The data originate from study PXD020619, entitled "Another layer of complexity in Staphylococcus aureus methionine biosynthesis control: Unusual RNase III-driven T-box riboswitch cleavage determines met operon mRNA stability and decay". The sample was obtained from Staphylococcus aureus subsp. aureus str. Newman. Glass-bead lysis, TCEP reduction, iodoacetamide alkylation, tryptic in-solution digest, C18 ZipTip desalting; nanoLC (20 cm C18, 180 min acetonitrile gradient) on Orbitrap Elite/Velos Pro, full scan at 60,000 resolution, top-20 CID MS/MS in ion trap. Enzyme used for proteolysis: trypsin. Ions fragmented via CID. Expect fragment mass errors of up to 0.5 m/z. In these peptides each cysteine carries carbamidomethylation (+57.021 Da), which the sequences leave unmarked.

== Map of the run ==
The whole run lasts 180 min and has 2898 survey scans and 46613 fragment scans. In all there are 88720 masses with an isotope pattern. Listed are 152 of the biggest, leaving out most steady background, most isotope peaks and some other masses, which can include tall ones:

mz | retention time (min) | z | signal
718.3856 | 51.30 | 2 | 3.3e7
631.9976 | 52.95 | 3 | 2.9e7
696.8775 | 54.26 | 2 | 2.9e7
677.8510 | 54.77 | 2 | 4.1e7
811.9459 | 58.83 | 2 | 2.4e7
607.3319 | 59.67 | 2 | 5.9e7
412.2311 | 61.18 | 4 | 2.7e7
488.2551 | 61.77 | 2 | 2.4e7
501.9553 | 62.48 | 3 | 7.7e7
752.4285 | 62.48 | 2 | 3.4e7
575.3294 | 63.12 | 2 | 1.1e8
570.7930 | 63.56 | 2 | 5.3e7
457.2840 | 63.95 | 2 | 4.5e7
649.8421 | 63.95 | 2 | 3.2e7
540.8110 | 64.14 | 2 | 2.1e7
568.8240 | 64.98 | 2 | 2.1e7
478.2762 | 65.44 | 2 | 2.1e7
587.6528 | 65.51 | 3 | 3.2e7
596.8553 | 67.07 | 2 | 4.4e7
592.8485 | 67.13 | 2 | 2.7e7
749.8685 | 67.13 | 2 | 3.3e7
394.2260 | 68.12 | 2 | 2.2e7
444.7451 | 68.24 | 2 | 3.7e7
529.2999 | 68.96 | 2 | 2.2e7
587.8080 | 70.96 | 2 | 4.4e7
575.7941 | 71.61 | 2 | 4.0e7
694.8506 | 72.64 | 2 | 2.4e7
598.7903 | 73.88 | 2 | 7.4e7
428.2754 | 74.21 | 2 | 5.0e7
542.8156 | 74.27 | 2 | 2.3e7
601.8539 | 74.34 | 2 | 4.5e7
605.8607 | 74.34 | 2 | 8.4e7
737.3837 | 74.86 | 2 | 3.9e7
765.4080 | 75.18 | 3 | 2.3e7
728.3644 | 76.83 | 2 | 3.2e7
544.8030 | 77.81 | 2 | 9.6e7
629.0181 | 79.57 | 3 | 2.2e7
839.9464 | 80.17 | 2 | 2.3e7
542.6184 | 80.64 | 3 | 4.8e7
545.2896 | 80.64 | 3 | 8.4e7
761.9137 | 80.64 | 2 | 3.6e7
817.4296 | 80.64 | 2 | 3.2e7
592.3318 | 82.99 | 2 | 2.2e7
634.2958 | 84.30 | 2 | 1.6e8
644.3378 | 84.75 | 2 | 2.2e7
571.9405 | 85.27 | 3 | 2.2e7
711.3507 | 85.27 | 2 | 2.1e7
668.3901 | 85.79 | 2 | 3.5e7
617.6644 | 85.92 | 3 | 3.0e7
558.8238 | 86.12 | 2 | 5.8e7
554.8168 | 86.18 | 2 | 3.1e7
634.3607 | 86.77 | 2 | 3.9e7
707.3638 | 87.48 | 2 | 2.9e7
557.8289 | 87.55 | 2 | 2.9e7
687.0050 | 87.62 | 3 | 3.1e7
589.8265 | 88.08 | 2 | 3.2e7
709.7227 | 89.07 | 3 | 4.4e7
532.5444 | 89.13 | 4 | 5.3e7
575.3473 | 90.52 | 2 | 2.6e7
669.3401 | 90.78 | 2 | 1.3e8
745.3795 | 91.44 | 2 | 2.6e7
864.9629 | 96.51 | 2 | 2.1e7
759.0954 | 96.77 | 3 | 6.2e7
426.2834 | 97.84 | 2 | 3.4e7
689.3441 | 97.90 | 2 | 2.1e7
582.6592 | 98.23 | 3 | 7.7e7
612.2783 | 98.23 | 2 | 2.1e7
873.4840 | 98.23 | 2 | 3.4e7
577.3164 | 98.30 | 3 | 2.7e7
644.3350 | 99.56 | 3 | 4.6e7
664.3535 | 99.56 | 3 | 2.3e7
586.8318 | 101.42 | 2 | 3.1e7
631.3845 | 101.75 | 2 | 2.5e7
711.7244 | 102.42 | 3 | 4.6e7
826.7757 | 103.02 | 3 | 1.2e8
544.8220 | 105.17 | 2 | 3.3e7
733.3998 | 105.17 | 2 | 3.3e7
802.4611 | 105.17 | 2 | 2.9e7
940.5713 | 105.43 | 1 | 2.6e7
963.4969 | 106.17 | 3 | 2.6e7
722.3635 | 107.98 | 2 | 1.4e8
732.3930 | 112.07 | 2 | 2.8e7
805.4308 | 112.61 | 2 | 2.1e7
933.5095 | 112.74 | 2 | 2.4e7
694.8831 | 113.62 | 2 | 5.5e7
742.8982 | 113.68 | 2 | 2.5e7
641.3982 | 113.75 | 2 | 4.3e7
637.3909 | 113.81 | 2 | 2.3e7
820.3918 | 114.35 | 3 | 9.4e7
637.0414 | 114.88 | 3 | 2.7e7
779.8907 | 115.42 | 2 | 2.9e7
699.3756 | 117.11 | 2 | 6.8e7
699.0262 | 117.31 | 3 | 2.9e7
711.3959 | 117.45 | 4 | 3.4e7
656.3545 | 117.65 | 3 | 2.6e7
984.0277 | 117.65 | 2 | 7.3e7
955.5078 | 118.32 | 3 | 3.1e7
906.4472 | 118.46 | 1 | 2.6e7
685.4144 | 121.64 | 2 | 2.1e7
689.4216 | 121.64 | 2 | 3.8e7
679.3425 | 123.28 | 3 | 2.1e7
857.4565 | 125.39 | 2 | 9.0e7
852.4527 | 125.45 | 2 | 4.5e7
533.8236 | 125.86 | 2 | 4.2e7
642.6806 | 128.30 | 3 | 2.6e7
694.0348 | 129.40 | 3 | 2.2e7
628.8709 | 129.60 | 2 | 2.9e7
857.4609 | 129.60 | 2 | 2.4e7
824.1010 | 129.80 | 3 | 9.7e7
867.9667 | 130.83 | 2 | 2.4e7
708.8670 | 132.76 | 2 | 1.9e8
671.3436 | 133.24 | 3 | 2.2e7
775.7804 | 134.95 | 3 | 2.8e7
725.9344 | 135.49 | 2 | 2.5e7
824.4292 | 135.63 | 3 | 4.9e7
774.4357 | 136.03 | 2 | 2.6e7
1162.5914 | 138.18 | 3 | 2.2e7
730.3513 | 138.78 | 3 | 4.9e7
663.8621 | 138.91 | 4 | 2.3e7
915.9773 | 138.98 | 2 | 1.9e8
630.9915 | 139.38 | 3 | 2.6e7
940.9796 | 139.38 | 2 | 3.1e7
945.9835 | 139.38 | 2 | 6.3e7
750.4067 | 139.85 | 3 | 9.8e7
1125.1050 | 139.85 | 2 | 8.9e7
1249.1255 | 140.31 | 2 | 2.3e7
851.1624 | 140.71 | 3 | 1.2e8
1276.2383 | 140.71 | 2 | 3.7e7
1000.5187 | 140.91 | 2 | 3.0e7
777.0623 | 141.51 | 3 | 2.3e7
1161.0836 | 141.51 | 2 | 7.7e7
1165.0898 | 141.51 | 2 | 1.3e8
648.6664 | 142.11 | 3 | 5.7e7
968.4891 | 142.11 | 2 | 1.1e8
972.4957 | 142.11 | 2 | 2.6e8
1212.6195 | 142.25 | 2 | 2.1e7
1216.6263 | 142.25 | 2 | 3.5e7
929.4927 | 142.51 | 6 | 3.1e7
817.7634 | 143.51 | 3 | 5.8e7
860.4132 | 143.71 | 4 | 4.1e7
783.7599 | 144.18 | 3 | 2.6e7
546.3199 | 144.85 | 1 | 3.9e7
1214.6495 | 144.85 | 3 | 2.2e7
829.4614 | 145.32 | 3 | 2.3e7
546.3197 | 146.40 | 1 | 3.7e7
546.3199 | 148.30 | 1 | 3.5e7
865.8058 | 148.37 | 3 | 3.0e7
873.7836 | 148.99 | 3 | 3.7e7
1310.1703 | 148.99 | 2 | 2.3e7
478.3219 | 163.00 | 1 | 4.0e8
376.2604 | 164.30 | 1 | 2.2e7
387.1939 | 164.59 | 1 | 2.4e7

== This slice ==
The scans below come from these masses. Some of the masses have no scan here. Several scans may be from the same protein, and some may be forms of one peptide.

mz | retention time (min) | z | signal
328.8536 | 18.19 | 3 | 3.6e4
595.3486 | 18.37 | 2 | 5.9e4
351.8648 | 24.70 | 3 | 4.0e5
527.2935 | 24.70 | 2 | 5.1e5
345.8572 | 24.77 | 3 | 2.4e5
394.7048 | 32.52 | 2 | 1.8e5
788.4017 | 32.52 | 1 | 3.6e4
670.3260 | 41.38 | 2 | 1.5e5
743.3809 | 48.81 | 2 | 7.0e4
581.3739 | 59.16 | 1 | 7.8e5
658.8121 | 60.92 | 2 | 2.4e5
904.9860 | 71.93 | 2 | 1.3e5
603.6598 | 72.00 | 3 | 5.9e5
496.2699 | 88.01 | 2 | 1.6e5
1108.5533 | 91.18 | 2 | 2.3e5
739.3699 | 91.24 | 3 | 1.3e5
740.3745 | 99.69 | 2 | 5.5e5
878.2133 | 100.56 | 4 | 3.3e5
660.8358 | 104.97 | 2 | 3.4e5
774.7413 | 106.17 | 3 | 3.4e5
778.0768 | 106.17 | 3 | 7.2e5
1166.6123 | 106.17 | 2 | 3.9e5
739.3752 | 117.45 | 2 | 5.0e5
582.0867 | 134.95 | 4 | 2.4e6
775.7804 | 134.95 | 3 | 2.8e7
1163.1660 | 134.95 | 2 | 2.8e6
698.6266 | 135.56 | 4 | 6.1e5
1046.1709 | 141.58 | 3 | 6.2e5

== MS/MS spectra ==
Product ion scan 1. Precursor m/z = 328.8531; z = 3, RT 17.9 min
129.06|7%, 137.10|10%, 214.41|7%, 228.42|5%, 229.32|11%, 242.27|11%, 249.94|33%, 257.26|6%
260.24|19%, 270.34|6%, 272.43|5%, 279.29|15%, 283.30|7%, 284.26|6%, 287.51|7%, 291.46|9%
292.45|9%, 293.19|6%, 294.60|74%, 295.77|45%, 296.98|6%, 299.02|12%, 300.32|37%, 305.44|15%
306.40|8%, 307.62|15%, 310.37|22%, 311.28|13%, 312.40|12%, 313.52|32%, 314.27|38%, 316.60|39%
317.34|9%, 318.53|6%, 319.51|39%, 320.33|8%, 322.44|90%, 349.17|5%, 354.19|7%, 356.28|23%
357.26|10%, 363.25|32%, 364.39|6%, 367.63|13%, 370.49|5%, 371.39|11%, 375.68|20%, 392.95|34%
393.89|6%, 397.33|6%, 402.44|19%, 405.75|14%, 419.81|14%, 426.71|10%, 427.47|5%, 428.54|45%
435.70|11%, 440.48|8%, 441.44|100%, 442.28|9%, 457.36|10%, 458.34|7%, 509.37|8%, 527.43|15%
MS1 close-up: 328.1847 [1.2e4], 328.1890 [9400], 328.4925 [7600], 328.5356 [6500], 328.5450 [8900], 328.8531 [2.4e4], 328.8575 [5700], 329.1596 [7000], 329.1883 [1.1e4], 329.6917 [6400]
Assignments:
y2: 242.27
y4: 428.54
y5: 527.43
y9(2+): 457.36
b3: 300.32
b6(2+): 279.29
Best candidate: ALDGTVVSSK(+8.01) (prob. 60%)
From: LPXTG-motif cell wall anchor domain protein (BN1321_430113, A0A0U1MUD7), if the peptide is right

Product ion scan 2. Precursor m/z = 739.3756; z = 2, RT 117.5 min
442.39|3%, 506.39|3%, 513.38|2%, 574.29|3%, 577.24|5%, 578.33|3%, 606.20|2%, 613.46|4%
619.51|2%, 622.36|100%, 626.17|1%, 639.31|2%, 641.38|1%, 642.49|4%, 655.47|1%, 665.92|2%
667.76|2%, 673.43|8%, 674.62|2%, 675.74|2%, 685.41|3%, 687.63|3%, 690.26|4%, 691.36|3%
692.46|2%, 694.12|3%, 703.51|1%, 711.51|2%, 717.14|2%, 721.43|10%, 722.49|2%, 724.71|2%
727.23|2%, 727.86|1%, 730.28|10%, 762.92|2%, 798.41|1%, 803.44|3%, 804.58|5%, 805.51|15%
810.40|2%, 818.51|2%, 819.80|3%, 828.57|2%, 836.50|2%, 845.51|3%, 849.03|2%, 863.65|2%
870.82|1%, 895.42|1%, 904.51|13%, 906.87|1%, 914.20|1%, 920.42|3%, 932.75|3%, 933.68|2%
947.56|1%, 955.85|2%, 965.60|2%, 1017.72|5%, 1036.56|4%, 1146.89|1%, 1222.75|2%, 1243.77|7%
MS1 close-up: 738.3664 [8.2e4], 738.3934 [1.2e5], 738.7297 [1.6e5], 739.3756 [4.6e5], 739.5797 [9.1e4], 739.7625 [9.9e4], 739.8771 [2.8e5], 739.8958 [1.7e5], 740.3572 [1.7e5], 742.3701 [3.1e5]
Assignments:
y3: 442.39
y4: 513.38
y5: 642.49
y6: 805.51
y7: 904.51
y8: 1017.72
y10: 1243.77
y10(2+): 622.36
y11(2+): 665.92
b6: 673.43
b8: 965.60
b9: 1036.56
b10: 1222.75
precursor-H2O(2+): 730.28
b6 M+1: 674.62
Best candidate: FSPELVYEAWTK(+8.01) (prob. 99%)
From: Activator of Hsp90 ATPase homologue 1/2-like C-terminal domain-containing protein (NWMN_2226, A0A0H3KIF7)

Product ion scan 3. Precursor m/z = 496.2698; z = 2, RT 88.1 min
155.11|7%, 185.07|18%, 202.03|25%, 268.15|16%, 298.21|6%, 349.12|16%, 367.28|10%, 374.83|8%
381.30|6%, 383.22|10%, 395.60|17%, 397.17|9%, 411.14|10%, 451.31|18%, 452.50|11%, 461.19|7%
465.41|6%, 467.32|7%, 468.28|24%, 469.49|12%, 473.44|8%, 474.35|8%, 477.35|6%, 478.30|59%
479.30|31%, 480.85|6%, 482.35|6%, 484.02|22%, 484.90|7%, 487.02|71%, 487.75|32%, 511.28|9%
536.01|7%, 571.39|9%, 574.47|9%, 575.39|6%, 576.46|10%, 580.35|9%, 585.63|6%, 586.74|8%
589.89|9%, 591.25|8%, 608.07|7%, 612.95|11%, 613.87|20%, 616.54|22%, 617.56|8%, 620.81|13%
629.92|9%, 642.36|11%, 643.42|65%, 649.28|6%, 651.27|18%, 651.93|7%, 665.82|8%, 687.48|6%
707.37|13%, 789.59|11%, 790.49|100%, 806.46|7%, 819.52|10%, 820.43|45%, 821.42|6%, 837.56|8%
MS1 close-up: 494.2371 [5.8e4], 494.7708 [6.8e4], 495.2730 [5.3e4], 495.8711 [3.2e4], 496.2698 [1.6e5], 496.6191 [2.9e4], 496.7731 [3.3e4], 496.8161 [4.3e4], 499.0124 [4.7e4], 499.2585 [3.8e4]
Assignments:
y1: 155.11
y2: 268.15
y3: 367.28
y5: 643.42
y6: 790.49
b2: 202.03
b3: 349.12
b2-NH3: 185.07
b6-NH3: 707.37
precursor-H2O(2+): 487.02
Best candidate: SNFFEVIK(+8.01) (prob. 99%)
From: Prephenate dehydratase (NWMN_1853, A0A0H3KDU2)

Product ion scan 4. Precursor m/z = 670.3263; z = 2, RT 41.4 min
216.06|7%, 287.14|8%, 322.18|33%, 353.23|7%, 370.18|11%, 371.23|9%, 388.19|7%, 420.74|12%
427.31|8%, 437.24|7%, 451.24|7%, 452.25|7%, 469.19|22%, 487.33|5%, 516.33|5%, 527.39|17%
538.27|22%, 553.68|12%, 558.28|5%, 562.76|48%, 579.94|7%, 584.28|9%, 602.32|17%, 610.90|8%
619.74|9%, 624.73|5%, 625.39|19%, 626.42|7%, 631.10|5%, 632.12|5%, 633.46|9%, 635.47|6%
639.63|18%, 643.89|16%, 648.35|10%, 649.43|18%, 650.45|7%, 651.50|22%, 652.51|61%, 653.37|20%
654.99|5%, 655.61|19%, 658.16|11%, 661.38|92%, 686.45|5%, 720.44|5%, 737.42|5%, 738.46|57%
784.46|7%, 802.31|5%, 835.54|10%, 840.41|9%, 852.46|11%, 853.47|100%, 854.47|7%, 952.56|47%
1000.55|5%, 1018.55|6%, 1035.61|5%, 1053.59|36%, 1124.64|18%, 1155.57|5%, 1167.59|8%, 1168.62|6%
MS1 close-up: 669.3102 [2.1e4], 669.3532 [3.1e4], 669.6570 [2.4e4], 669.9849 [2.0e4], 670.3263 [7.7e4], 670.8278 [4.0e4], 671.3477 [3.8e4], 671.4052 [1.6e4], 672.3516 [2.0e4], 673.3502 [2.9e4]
Assignments:
y2: 322.18
y3: 437.24
y4: 538.27
y5: 651.50
y6: 738.46
y7: 853.47
y7(2+): 427.31
y8: 952.56
y9: 1053.59
y9(2+): 527.39
y10: 1124.64
y10(2+): 562.76
b2: 216.06
b3: 287.14
b4: 388.19
b5: 487.33
b6: 602.32
b8: 802.31
b10: 1018.55
b11: 1155.57
y5-H2O: 633.46
y6-H2O: 720.44
y7-H2O: 835.54
y9-H2O: 1035.61
y11-H2O(2+): 610.90
b4-H2O: 370.18
b5-H2O: 469.19
b6-H2O: 584.28
b8-H2O: 784.46
b10-H2O: 1000.55
precursor-H2O(2+): 661.38
y7 M+1: 854.47
Best candidate: TNATVDSLTDHR(+10.01) (prob. 99%)
From: 3-phosphoshikimate 1-carboxyvinyltransferase (aroA, A6QH15)

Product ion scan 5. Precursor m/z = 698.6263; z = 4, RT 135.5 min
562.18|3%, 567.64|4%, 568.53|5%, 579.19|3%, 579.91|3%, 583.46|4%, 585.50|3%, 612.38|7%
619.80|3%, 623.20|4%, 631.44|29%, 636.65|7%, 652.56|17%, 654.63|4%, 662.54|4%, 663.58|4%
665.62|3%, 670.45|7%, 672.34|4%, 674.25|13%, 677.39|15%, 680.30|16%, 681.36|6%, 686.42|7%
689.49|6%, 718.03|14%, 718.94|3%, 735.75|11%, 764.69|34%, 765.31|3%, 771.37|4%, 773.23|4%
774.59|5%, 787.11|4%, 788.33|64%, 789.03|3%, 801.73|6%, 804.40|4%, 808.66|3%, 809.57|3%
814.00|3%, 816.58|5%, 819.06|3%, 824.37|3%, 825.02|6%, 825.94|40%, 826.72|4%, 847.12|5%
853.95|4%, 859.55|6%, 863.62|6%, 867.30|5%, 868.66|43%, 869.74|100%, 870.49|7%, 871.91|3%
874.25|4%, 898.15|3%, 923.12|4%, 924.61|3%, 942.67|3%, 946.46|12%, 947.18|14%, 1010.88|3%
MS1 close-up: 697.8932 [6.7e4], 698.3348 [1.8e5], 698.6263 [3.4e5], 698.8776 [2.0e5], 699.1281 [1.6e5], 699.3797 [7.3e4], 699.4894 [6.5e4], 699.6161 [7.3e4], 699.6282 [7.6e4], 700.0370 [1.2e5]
Assignments:
y11(2+): 718.03
y14(2+): 868.66
y16(2+): 946.46
y16(3+): 631.44
y19(3+): 735.75
y20(3+): 764.69
b8: 771.37
y23(3+) or b24(3+): 869.74
Best candidate: AIMLASLAEGVSTIYK(+8.01)PLLGEDCR(+10.01)R(+10.01) (prob. 99%)
From: 3-phosphoshikimate 1-carboxyvinyltransferase (aroA, A6QH15)

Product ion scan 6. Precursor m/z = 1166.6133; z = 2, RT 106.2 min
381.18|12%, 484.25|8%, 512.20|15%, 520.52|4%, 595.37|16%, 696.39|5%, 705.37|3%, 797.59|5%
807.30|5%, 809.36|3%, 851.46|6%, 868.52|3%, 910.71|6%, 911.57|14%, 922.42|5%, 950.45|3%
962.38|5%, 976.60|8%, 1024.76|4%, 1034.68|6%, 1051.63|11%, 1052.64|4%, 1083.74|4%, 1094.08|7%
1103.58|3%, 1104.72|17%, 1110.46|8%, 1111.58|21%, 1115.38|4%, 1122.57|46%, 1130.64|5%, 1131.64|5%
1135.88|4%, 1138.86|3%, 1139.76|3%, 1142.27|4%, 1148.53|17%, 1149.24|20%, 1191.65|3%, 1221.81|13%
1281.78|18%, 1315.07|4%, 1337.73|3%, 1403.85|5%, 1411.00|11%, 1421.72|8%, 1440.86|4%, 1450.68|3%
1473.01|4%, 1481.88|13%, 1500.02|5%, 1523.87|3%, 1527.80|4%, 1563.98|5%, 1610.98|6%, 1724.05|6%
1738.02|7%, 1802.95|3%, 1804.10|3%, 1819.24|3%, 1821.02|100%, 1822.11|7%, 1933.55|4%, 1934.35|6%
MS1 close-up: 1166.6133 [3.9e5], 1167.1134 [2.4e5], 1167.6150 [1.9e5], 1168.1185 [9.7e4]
Assignments:
y5: 595.37
y6: 696.39
y7: 797.59
y8: 911.57
y10: 1111.58
y12: 1281.78
y13: 1411.00
y14: 1481.88
y15: 1610.98
y16: 1724.05
y17: 1821.02
b4: 512.20
b7: 851.46
b8: 922.42
b9: 1051.63
b11: 1221.81
b13: 1421.72
b16: 1738.02
y17-H2O: 1802.95
b3-H2O: 381.18
b6-NH3: 705.37
b9-NH3: 1034.68
b13-H2O: 1403.85
a4: 484.25
b9 M+1: 1052.64
y17 M+1: 1822.11
Best candidate: HFNIPIEAEGLSINTTPEAIR(+10.01) (prob. 99%)
From: 3-phosphoshikimate 1-carboxyvinyltransferase (aroA, A6QH15)

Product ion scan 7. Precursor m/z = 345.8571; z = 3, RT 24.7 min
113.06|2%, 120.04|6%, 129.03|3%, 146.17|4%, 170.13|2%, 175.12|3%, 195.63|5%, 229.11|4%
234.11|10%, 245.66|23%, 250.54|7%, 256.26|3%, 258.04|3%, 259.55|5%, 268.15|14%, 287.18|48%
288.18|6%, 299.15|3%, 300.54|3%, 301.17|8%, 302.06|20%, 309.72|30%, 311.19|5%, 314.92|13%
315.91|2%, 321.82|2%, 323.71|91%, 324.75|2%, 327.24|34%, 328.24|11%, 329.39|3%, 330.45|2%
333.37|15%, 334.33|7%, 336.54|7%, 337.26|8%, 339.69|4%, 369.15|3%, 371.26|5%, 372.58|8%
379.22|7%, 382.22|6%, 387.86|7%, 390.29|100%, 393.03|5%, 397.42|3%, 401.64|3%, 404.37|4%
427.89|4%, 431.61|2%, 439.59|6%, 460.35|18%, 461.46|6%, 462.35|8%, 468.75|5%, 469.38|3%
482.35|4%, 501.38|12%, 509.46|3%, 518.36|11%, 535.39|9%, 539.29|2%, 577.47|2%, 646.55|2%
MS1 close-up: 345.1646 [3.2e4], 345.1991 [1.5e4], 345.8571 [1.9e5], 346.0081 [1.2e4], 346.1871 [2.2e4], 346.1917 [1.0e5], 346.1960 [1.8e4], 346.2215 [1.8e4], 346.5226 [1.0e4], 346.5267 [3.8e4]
Assignments:
y2: 234.11
y4: 390.29
y4(2+): 195.63
b2: 256.26
b3: 371.26
b5(2+): 323.71
b5-H2O(2+): 314.92
y6(2+) or y3: 333.37
y5-NH3 or b4-NH3: 501.38
y5 or b4: 518.36
Imm-F: 120.04
Best candidate: VRDFQGVSK (prob. 99%)
From: Large ribosomal subunit protein uL5 (rplE, A6QJ80)

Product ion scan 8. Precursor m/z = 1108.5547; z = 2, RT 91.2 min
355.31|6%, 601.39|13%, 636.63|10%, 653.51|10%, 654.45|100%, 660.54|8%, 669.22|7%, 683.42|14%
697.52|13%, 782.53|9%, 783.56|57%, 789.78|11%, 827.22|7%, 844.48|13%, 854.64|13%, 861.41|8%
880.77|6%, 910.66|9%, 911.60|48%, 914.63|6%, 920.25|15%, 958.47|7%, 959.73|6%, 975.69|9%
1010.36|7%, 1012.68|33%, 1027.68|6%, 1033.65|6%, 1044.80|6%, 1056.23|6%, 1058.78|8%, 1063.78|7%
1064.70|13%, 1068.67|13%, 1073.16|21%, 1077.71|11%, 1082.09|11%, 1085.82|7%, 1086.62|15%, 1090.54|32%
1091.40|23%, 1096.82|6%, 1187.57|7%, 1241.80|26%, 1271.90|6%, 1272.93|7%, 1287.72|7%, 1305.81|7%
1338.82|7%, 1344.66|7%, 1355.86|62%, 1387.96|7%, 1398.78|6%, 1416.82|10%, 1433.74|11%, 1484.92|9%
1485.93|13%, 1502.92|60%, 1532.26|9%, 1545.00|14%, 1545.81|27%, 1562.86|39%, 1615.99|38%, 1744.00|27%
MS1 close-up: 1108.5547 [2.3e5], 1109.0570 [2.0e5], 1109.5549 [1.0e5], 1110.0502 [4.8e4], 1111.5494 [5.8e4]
Assignments:
y6: 654.45
y7: 783.56
y8: 854.64
y9: 911.60
y10: 1012.68
y12: 1241.80
y13: 1355.86
y14: 1502.92
y15: 1615.99
y16: 1744.00
b6: 601.39
b8: 861.41
b9: 975.69
b12: 1305.81
b14: 1433.74
b15: 1562.86
y11-NH3: 1096.82
y13-NH3: 1338.82
y14-H2O: 1484.92
y14-NH3: 1485.93
y17-H2O(2+): 920.25
b7-NH3: 697.52
b8-NH3: 844.48
b9-NH3: 958.47
b10-NH3: 1086.62
b11-NH3: 1187.57
b12-H2O: 1287.72
b13-H2O: 1344.66
b14-NH3: 1416.82
b15-NH3: 1545.81
Best candidate: MGGNIQLFNQTTGAEPTASIR(+10.01) (prob. 99%)
From: 3-phosphoshikimate 1-carboxyvinyltransferase (aroA, A6QH15)

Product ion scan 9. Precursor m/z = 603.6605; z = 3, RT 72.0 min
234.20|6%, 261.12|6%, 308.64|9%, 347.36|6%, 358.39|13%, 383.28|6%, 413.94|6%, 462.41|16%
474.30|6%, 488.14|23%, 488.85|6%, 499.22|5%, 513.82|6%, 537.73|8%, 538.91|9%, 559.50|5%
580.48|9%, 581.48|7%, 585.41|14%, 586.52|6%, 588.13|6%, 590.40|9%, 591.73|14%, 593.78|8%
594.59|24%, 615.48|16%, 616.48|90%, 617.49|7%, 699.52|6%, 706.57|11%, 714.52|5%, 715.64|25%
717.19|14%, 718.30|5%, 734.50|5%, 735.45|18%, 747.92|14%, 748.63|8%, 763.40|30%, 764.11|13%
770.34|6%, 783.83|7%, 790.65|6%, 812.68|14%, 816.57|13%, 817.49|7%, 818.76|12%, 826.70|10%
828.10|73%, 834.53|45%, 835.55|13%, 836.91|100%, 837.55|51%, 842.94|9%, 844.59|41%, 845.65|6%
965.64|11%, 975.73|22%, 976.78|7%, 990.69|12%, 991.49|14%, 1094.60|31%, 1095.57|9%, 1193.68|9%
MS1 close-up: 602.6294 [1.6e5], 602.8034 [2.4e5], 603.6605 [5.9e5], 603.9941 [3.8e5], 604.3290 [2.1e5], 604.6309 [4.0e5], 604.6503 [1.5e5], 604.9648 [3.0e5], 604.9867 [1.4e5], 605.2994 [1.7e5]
Assignments:
y3: 383.28
y5: 616.48
y6: 715.64
y6(2+): 358.39
y7: 844.59
y8: 975.73
y12(2+): 706.57
y13(2+): 763.40
y14(2+): 836.91
b6: 735.45
b7: 834.53
b8: 965.64
b9: 1094.60
b10: 1193.68
b14(2+): 828.10
y7-H2O(2+): 413.94
b8-H2O(2+): 474.30
b9-H2O(2+): 538.91
y5 M+1: 617.49
b7 M+1: 835.55
y7 M+1: 845.65
y8 M+1: 976.78
b9 M+1: 1095.57
Best candidate: K(+8.01)FNYSSVMEVPK(+8.01)IDK(+8.01) (prob. 99%)
From: Large ribosomal subunit protein uL5 (rplE, A6QJ80)

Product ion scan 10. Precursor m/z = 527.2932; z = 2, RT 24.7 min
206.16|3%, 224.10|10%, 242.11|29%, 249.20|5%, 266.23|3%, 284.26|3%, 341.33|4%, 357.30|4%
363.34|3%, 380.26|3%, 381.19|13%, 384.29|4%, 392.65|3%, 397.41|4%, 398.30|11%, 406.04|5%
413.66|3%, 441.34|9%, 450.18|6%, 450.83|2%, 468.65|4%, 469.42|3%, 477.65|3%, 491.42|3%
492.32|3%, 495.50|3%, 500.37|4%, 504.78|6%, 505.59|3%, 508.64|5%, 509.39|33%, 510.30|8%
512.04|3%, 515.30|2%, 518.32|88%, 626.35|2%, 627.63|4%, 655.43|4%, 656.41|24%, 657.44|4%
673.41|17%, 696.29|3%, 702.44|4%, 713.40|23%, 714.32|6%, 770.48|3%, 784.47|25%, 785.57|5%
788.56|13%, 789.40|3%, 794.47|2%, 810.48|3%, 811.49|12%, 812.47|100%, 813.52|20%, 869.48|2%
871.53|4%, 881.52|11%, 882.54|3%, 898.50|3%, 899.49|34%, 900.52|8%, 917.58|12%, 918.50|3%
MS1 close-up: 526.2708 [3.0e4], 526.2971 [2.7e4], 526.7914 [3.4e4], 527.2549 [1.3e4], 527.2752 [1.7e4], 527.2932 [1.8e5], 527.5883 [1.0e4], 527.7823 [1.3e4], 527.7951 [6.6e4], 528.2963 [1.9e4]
Assignments:
y2: 242.11
y3: 341.33
y4: 398.30
y6: 673.41
y7: 788.56
b2: 266.23
b3: 381.19
b5: 656.41
b6: 713.40
b7: 812.47
b8: 899.49
y2-H2O: 224.10
y4-H2O: 380.26
y6-H2O: 655.43
y7-H2O: 770.48
b2-NH3: 249.20
b6-NH3: 696.29
b7-H2O: 794.47
b8-H2O: 881.52
a7: 784.47
a8: 871.53
precursor-H2O(2+): 518.32
b5 M+1: 657.44
b6 M+1: 714.32
y7 M+1: 789.40
b7 M+1: 813.52
b8 M+1: 900.52
Best candidate: VR(+10.01)DFQGVSK(+8.01) (prob. 99%)
From: Large ribosomal subunit protein uL5 (rplE, A6QJ80)

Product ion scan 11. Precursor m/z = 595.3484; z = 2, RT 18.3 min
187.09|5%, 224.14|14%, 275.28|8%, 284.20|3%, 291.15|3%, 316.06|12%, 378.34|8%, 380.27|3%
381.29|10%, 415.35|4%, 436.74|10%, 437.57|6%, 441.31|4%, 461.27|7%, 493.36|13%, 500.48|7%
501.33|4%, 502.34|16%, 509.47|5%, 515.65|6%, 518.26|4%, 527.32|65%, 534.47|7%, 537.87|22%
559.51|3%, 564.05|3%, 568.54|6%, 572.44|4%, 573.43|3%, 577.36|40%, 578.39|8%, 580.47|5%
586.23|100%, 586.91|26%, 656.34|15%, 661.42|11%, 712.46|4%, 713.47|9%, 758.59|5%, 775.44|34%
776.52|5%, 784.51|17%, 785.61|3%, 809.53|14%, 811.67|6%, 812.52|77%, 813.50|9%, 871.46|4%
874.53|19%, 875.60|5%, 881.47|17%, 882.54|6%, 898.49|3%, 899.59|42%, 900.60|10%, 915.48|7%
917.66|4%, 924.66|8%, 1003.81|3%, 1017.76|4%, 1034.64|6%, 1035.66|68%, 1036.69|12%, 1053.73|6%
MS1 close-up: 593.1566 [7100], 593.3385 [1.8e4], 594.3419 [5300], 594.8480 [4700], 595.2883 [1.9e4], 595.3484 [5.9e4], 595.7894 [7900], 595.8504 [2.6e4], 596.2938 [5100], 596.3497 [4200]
Relative to scan 10, the neutral mass is about 136.11 Da heavier. Recurring here: scan 10's b3, b5, b6, b7 and b8. Shifted by that mass: that scan's y2 to 378.34 (y3 here), y4 to 534.47 (y5 here), y6 to 809.53 (y7 here), y7 to 924.66 (y8 here).
Assignments:
y3: 378.34
y5: 534.47
y7: 809.53
y8: 924.66
b3: 381.29
b5: 656.34
b6: 713.47
b7: 812.52
b8: 899.59
b9: 1035.66
b8-H2O: 881.47
b9-H2O: 1017.76
a7: 784.51
precursor-H2O(2+): 586.23
b7 M+1: 813.50
b8 M+1: 900.60
b9 M+1: 1036.69
Best candidate: VR(+10.01)DFQGVSK(+8.01)K(+8.01) (prob. 99%)
From: Large ribosomal subunit protein uL5 (rplE, A6QJ80)

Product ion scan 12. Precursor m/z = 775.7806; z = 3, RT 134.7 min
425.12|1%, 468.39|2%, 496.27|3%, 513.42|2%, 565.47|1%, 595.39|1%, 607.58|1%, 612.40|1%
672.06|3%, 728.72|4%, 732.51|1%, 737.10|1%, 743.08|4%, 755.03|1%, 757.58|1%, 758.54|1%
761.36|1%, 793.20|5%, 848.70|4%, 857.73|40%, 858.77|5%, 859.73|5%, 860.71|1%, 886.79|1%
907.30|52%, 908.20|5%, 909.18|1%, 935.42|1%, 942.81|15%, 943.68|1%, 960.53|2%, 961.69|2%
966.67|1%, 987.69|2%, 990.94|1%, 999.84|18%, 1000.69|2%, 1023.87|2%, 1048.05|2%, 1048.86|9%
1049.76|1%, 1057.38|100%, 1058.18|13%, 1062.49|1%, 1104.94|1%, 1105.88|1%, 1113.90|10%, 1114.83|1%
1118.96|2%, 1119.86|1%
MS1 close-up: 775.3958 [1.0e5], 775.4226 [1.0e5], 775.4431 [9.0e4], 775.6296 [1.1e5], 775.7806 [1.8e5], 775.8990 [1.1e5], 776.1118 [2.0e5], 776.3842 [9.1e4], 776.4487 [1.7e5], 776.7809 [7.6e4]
Assignments:
y12(2+): 672.06
y13(2+): 728.72
y14(2+): 793.20
y15(2+): 857.73
y16(2+): 907.30
y17(2+): 942.81
y18(2+): 999.84
y19(2+): 1057.38
y20(2+): 1113.90
y20(3+): 743.08
b5: 513.42
y15-H2O(2+): 848.70
y19-H2O(2+): 1048.05
b5-NH3: 496.27
Best candidate: VLDNAVEELELITGQK(+8.01)PLVTK(+8.01) (prob. 99%)
From: Large ribosomal subunit protein uL5 (rplE, A6QJ80)

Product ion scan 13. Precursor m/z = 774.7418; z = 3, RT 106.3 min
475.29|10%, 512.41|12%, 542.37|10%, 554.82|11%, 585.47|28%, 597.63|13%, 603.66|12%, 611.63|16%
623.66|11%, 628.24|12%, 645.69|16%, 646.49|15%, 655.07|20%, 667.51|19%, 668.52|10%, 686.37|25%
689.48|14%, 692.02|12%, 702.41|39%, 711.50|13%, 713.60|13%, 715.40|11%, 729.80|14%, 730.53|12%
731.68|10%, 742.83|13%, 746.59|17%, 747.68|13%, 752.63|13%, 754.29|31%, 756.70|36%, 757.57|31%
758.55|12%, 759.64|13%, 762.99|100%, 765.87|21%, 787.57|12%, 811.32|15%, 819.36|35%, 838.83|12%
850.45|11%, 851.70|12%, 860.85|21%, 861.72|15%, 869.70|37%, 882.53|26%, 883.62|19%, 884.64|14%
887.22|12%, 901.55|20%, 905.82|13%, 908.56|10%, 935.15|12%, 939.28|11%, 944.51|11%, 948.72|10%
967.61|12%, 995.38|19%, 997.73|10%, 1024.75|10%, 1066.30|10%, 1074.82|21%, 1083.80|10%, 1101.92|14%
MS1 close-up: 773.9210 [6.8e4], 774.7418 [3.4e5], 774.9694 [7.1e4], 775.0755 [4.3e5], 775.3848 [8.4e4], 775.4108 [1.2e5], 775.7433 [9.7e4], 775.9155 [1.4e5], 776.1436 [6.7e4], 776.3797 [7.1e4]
Against scan 6, the neutral mass is about 10.01 Da lighter. Shared peaks include scan 6's b4. Moved by the same mass: that scan's y5 to 585.47, y6 to 686.37, y7 to 787.57, y8 to 901.55.
Assignments:
y5: 585.47
y6: 686.37
y7: 787.57
y8: 901.55
b4: 512.41
b10(2+): 554.82
b11(2+): 611.63
b12(2+): 655.07
b13(2+): 711.50
b15(2+): 819.36
b16(2+): 869.70
b20(2+): 1074.82
b13-H2O(2+): 702.41
Best candidate: HFNIPIEAEGLSINTTPEAIR (prob. 99%)
From: 3-phosphoshikimate 1-carboxyvinyltransferase (aroA, A6QH15)

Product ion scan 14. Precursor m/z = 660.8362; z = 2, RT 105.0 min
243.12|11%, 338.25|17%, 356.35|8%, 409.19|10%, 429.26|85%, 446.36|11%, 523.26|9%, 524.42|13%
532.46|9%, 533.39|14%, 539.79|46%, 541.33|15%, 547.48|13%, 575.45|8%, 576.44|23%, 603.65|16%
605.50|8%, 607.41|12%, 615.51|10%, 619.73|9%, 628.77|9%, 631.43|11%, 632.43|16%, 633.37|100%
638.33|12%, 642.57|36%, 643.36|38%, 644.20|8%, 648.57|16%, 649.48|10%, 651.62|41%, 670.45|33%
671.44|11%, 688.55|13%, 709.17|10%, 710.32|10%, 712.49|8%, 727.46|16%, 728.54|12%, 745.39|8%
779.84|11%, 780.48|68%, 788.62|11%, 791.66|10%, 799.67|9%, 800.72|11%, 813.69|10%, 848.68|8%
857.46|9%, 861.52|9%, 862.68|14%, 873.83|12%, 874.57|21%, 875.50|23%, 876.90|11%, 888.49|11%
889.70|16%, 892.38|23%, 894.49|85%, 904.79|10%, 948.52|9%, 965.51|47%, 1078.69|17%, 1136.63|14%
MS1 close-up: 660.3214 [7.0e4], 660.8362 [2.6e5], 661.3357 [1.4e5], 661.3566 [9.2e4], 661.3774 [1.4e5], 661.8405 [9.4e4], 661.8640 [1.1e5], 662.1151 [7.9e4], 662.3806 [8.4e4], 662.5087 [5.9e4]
Assignments:
y3: 429.26
y4: 576.44
y5: 633.37
y6: 780.48
y7: 894.49
y8: 965.51
y9: 1078.69
y9(2+): 539.79
b2: 243.12
b3: 356.35
b5: 541.33
b6: 688.55
b7: 745.39
b10: 1136.63
y8-NH3: 948.52
b3-H2O: 338.25
b5-H2O: 523.26
b5-NH3: 524.42
b6-H2O: 670.45
b7-H2O: 727.46
b8-H2O: 874.57
b8-NH3: 875.50
precursor-H2O(2+): 651.62
Best candidate: ELLANFGM(+15.99)PFR(+10.01) (prob. 99%)
From: Large ribosomal subunit protein uL5 (rplE, A6QJ80)

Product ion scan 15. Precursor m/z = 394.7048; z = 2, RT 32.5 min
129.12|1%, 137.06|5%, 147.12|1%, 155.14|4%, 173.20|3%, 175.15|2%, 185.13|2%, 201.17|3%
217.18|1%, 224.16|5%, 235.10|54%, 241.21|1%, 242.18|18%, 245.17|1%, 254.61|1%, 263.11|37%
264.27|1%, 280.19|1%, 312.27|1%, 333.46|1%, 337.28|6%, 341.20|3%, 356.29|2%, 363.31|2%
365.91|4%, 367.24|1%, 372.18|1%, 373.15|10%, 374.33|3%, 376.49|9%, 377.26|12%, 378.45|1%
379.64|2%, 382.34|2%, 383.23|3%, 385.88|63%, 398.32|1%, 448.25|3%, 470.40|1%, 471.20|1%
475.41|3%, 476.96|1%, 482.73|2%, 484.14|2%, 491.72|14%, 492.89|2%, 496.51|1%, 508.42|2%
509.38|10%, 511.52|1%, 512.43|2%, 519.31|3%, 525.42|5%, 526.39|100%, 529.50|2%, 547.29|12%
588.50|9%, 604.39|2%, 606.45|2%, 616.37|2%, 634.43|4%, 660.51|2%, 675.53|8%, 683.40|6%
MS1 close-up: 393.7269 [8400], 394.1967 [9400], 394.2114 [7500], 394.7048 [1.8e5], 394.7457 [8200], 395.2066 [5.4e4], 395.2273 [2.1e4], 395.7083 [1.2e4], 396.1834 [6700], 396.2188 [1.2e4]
Against scan 10, the neutral mass is about 265.18 Da lighter. Recurring here: scan 10's y2 and y3. Shifted by that mass: that scan's b6 to 448.25 (b4 here), b7 to 547.29 (b5 here), b8 to 634.43 (b6 here).
Assignments:
y1: 155.14
y2: 242.18
y3: 341.20
y5: 526.39
y6(2+): 337.28
b2: 263.11
b4: 448.25
b5: 547.29
b6: 634.43
y1-H2O: 137.06
y2-H2O: 224.16
y5-NH3: 509.38
b3-H2O: 373.15
b6-H2O: 616.37
a2: 235.10
a5: 519.31
precursor-H2O(2+): 385.88
b3-H2O M+1: 374.33
Best candidate: DFQGVSK(+8.01) (prob. 99%)
From: Large ribosomal subunit protein uL5 (rplE, A6QJ80)

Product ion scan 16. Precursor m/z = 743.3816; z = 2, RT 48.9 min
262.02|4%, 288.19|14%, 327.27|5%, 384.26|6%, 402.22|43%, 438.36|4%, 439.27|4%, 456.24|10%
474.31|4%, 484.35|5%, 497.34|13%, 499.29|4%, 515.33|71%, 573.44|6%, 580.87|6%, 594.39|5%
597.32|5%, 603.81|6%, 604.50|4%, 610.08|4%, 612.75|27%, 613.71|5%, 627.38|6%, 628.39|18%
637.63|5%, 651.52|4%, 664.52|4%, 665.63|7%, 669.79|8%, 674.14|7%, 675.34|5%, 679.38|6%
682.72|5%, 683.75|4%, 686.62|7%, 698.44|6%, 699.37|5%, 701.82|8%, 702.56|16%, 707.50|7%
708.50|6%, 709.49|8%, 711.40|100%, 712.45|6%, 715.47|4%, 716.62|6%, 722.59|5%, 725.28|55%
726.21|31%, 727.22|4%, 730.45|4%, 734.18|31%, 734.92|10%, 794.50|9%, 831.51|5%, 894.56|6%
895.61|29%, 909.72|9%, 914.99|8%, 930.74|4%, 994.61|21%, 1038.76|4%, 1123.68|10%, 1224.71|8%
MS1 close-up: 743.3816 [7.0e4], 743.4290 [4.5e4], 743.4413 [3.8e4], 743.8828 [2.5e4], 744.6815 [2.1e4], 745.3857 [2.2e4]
Assignments:
y3: 438.36
y6: 794.50
y7: 895.61
y8: 994.61
y9: 1123.68
y10: 1224.71
y10(2+): 612.75
y11(2+): 669.79
b4-H2O: 474.31
b5-H2O: 573.44
precursor-H2O(2+): 734.18
Best candidate: FNTEVTENLM(+15.99)K(+8.01)K(+8.01) (prob. 99%)
From: Large ribosomal subunit protein uL5 (rplE, A6QJ80)

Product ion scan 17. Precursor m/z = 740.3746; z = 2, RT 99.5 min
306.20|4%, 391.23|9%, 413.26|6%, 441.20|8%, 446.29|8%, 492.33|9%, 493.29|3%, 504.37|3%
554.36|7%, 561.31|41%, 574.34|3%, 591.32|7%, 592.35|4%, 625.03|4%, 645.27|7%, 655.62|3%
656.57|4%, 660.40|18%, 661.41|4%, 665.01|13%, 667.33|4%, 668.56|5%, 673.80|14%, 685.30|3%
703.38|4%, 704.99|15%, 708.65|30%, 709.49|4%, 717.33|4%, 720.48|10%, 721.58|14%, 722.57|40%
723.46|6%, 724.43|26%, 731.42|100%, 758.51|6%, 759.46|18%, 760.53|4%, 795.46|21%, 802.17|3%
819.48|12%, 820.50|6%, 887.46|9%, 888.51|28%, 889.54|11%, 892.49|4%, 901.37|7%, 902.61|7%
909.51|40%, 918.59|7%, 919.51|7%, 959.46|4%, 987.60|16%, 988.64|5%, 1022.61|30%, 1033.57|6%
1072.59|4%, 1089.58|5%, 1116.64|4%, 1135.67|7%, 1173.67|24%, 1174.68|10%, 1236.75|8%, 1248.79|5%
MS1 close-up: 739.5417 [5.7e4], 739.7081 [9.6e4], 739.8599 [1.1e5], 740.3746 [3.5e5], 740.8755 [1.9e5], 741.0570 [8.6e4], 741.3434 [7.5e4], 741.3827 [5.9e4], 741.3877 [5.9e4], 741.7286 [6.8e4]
Assignments:
y3: 391.23
y4: 504.37
y5: 561.31
y6: 724.43
y7: 795.46
y8: 909.51
y9: 1022.61
y10: 1135.67
y11: 1236.75
b6: 685.30
b8: 919.51
b10: 1089.58
y8-NH3: 892.49
b4-NH3: 441.20
b5-NH3: 554.36
b9-NH3: 959.46
b10-NH3: 1072.59
b11-NH3: 1173.67
precursor-H2O(2+): 731.42
b11-NH3 M+1: 1174.68
Best candidate: QDTILNAYGLTRD (prob. 99%)
From: Endoribonuclease YbeY (ybeY, A6QHB3)

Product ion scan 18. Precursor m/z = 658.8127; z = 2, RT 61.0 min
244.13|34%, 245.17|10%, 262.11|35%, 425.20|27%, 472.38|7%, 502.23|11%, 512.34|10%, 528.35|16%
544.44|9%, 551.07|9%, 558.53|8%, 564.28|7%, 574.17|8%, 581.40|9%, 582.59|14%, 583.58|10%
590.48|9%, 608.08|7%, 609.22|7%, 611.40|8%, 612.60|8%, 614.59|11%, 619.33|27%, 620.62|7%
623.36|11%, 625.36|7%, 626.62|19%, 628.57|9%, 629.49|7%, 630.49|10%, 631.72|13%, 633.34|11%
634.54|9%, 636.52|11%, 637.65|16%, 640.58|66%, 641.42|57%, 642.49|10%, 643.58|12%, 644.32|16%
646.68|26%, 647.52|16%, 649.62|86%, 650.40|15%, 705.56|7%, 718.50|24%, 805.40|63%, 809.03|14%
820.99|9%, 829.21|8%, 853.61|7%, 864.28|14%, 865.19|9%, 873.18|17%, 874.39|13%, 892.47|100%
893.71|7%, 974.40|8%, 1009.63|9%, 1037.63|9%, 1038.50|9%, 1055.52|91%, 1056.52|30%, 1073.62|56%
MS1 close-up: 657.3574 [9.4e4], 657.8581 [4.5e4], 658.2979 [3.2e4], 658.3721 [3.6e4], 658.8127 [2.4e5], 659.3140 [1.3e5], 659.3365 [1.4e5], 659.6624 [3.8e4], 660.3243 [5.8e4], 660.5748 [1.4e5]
Assignments:
y4: 472.38
y5: 619.33
y6: 718.50
y7: 805.40
y8: 892.47
y9: 1055.52
y9(2+): 528.35
b2: 262.11
b3: 425.20
b4: 512.34
b8: 974.40
b9: 1073.62
y2 or b2-H2O: 244.13
precursor-H2O(2+): 649.62
y9 M+1: 1056.52
Best candidate: FNYSSVM(+15.99)EVPK (prob. 99%)
From: Large ribosomal subunit protein uL5 (rplE, A6QJ80)

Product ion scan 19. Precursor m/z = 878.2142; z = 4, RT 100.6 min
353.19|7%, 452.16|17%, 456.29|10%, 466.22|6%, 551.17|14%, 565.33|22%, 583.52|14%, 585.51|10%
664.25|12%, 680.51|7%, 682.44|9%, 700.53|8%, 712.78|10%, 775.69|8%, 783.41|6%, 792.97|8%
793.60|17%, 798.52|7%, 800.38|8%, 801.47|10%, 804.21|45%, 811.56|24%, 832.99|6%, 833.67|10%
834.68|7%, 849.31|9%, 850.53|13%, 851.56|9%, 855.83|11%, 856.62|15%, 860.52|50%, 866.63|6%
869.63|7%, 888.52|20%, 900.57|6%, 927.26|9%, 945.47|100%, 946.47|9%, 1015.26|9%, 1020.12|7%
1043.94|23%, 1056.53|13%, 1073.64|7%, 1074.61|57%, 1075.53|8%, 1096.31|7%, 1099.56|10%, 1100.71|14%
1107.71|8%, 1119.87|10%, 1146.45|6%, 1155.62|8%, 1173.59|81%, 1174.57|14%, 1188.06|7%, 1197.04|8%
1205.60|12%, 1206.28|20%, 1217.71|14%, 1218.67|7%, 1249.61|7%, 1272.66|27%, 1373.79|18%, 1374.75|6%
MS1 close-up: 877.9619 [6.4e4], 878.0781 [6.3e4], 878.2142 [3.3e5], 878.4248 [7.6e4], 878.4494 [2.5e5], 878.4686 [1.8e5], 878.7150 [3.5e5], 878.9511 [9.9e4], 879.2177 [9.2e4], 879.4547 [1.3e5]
Assignments: nothing assigned
Best candidate: no reliable match

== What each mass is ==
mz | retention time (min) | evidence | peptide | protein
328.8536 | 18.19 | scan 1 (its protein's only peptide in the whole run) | ALDGTVVSSK(+8.01) (uncertain) | LPXTG-motif cell wall anchor domain protein (A0A0U1MUD7), if the peptide is right (rests on one peptide)
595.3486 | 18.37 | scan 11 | VR(+10.01)DFQGVSK(+8.01)K(+8.01) | rplE
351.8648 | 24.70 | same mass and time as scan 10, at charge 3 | VR(+10.01)DFQGVSK(+8.01) | rplE
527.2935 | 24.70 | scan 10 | VR(+10.01)DFQGVSK(+8.01) | rplE
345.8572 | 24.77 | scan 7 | VRDFQGVSK | rplE
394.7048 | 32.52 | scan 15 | DFQGVSK(+8.01) | rplE
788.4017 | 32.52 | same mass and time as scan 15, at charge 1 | DFQGVSK(+8.01) | rplE
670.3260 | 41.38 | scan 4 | TNATVDSLTDHR(+10.01) | aroA
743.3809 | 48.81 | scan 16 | FNTEVTENLM(+15.99)K(+8.01)K(+8.01) | rplE
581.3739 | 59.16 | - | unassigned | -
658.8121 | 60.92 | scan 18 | FNYSSVM(+15.99)EVPK | rplE
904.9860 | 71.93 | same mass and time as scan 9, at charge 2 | K(+8.01)FNYSSVMEVPK(+8.01)IDK(+8.01) | rplE
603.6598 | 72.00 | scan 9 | K(+8.01)FNYSSVMEVPK(+8.01)IDK(+8.01) | rplE
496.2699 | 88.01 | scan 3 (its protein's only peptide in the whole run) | SNFFEVIK(+8.01) | Prephenate dehydratase (A0A0H3KDU2) (rests on one peptide)
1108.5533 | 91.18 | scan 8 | MGGNIQLFNQTTGAEPTASIR(+10.01) | aroA
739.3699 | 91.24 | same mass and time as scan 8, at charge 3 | MGGNIQLFNQTTGAEPTASIR(+10.01) | aroA
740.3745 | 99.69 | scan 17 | QDTILNAYGLTRD | ybeY
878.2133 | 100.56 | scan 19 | unassigned | -
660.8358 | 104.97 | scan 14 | ELLANFGM(+15.99)PFR(+10.01) | rplE
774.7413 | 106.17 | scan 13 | HFNIPIEAEGLSINTTPEAIR | aroA
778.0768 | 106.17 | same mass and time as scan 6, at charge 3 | HFNIPIEAEGLSINTTPEAIR(+10.01) | aroA
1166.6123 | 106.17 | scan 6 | HFNIPIEAEGLSINTTPEAIR(+10.01) | aroA
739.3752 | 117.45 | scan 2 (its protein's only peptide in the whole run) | FSPELVYEAWTK(+8.01) | Activator of Hsp90 ATPase homologue 1/2-like C-terminal domain-containing protein (A0A0H3KIF7) (rests on one peptide)
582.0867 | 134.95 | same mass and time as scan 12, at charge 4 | VLDNAVEELELITGQK(+8.01)PLVTK(+8.01) | rplE
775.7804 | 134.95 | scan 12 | VLDNAVEELELITGQK(+8.01)PLVTK(+8.01) | rplE
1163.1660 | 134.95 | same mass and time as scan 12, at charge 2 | VLDNAVEELELITGQK(+8.01)PLVTK(+8.01) | rplE
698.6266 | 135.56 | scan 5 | AIMLASLAEGVSTIYK(+8.01)PLLGEDCR(+10.01)R(+10.01) | aroA
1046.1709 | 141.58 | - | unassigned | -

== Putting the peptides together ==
- Scans 4, 5, 6, 8 and 13: 4 peptides of 3-phosphoshikimate 1-carboxyvinyltransferase (aroA, A6QH15). These scans cover residues 29-53, 203-223, 275-295 and 379-390 of its 432 residues.
- Scans 7, 9, 10, 11, 12, 14, 15, 16 and 18: 8 peptides of Large ribosomal subunit protein uL5 (rplE, A6QJ80). These scans cover residues 8-33, 49-69, 111-120 and 168-178 of its 179 residues.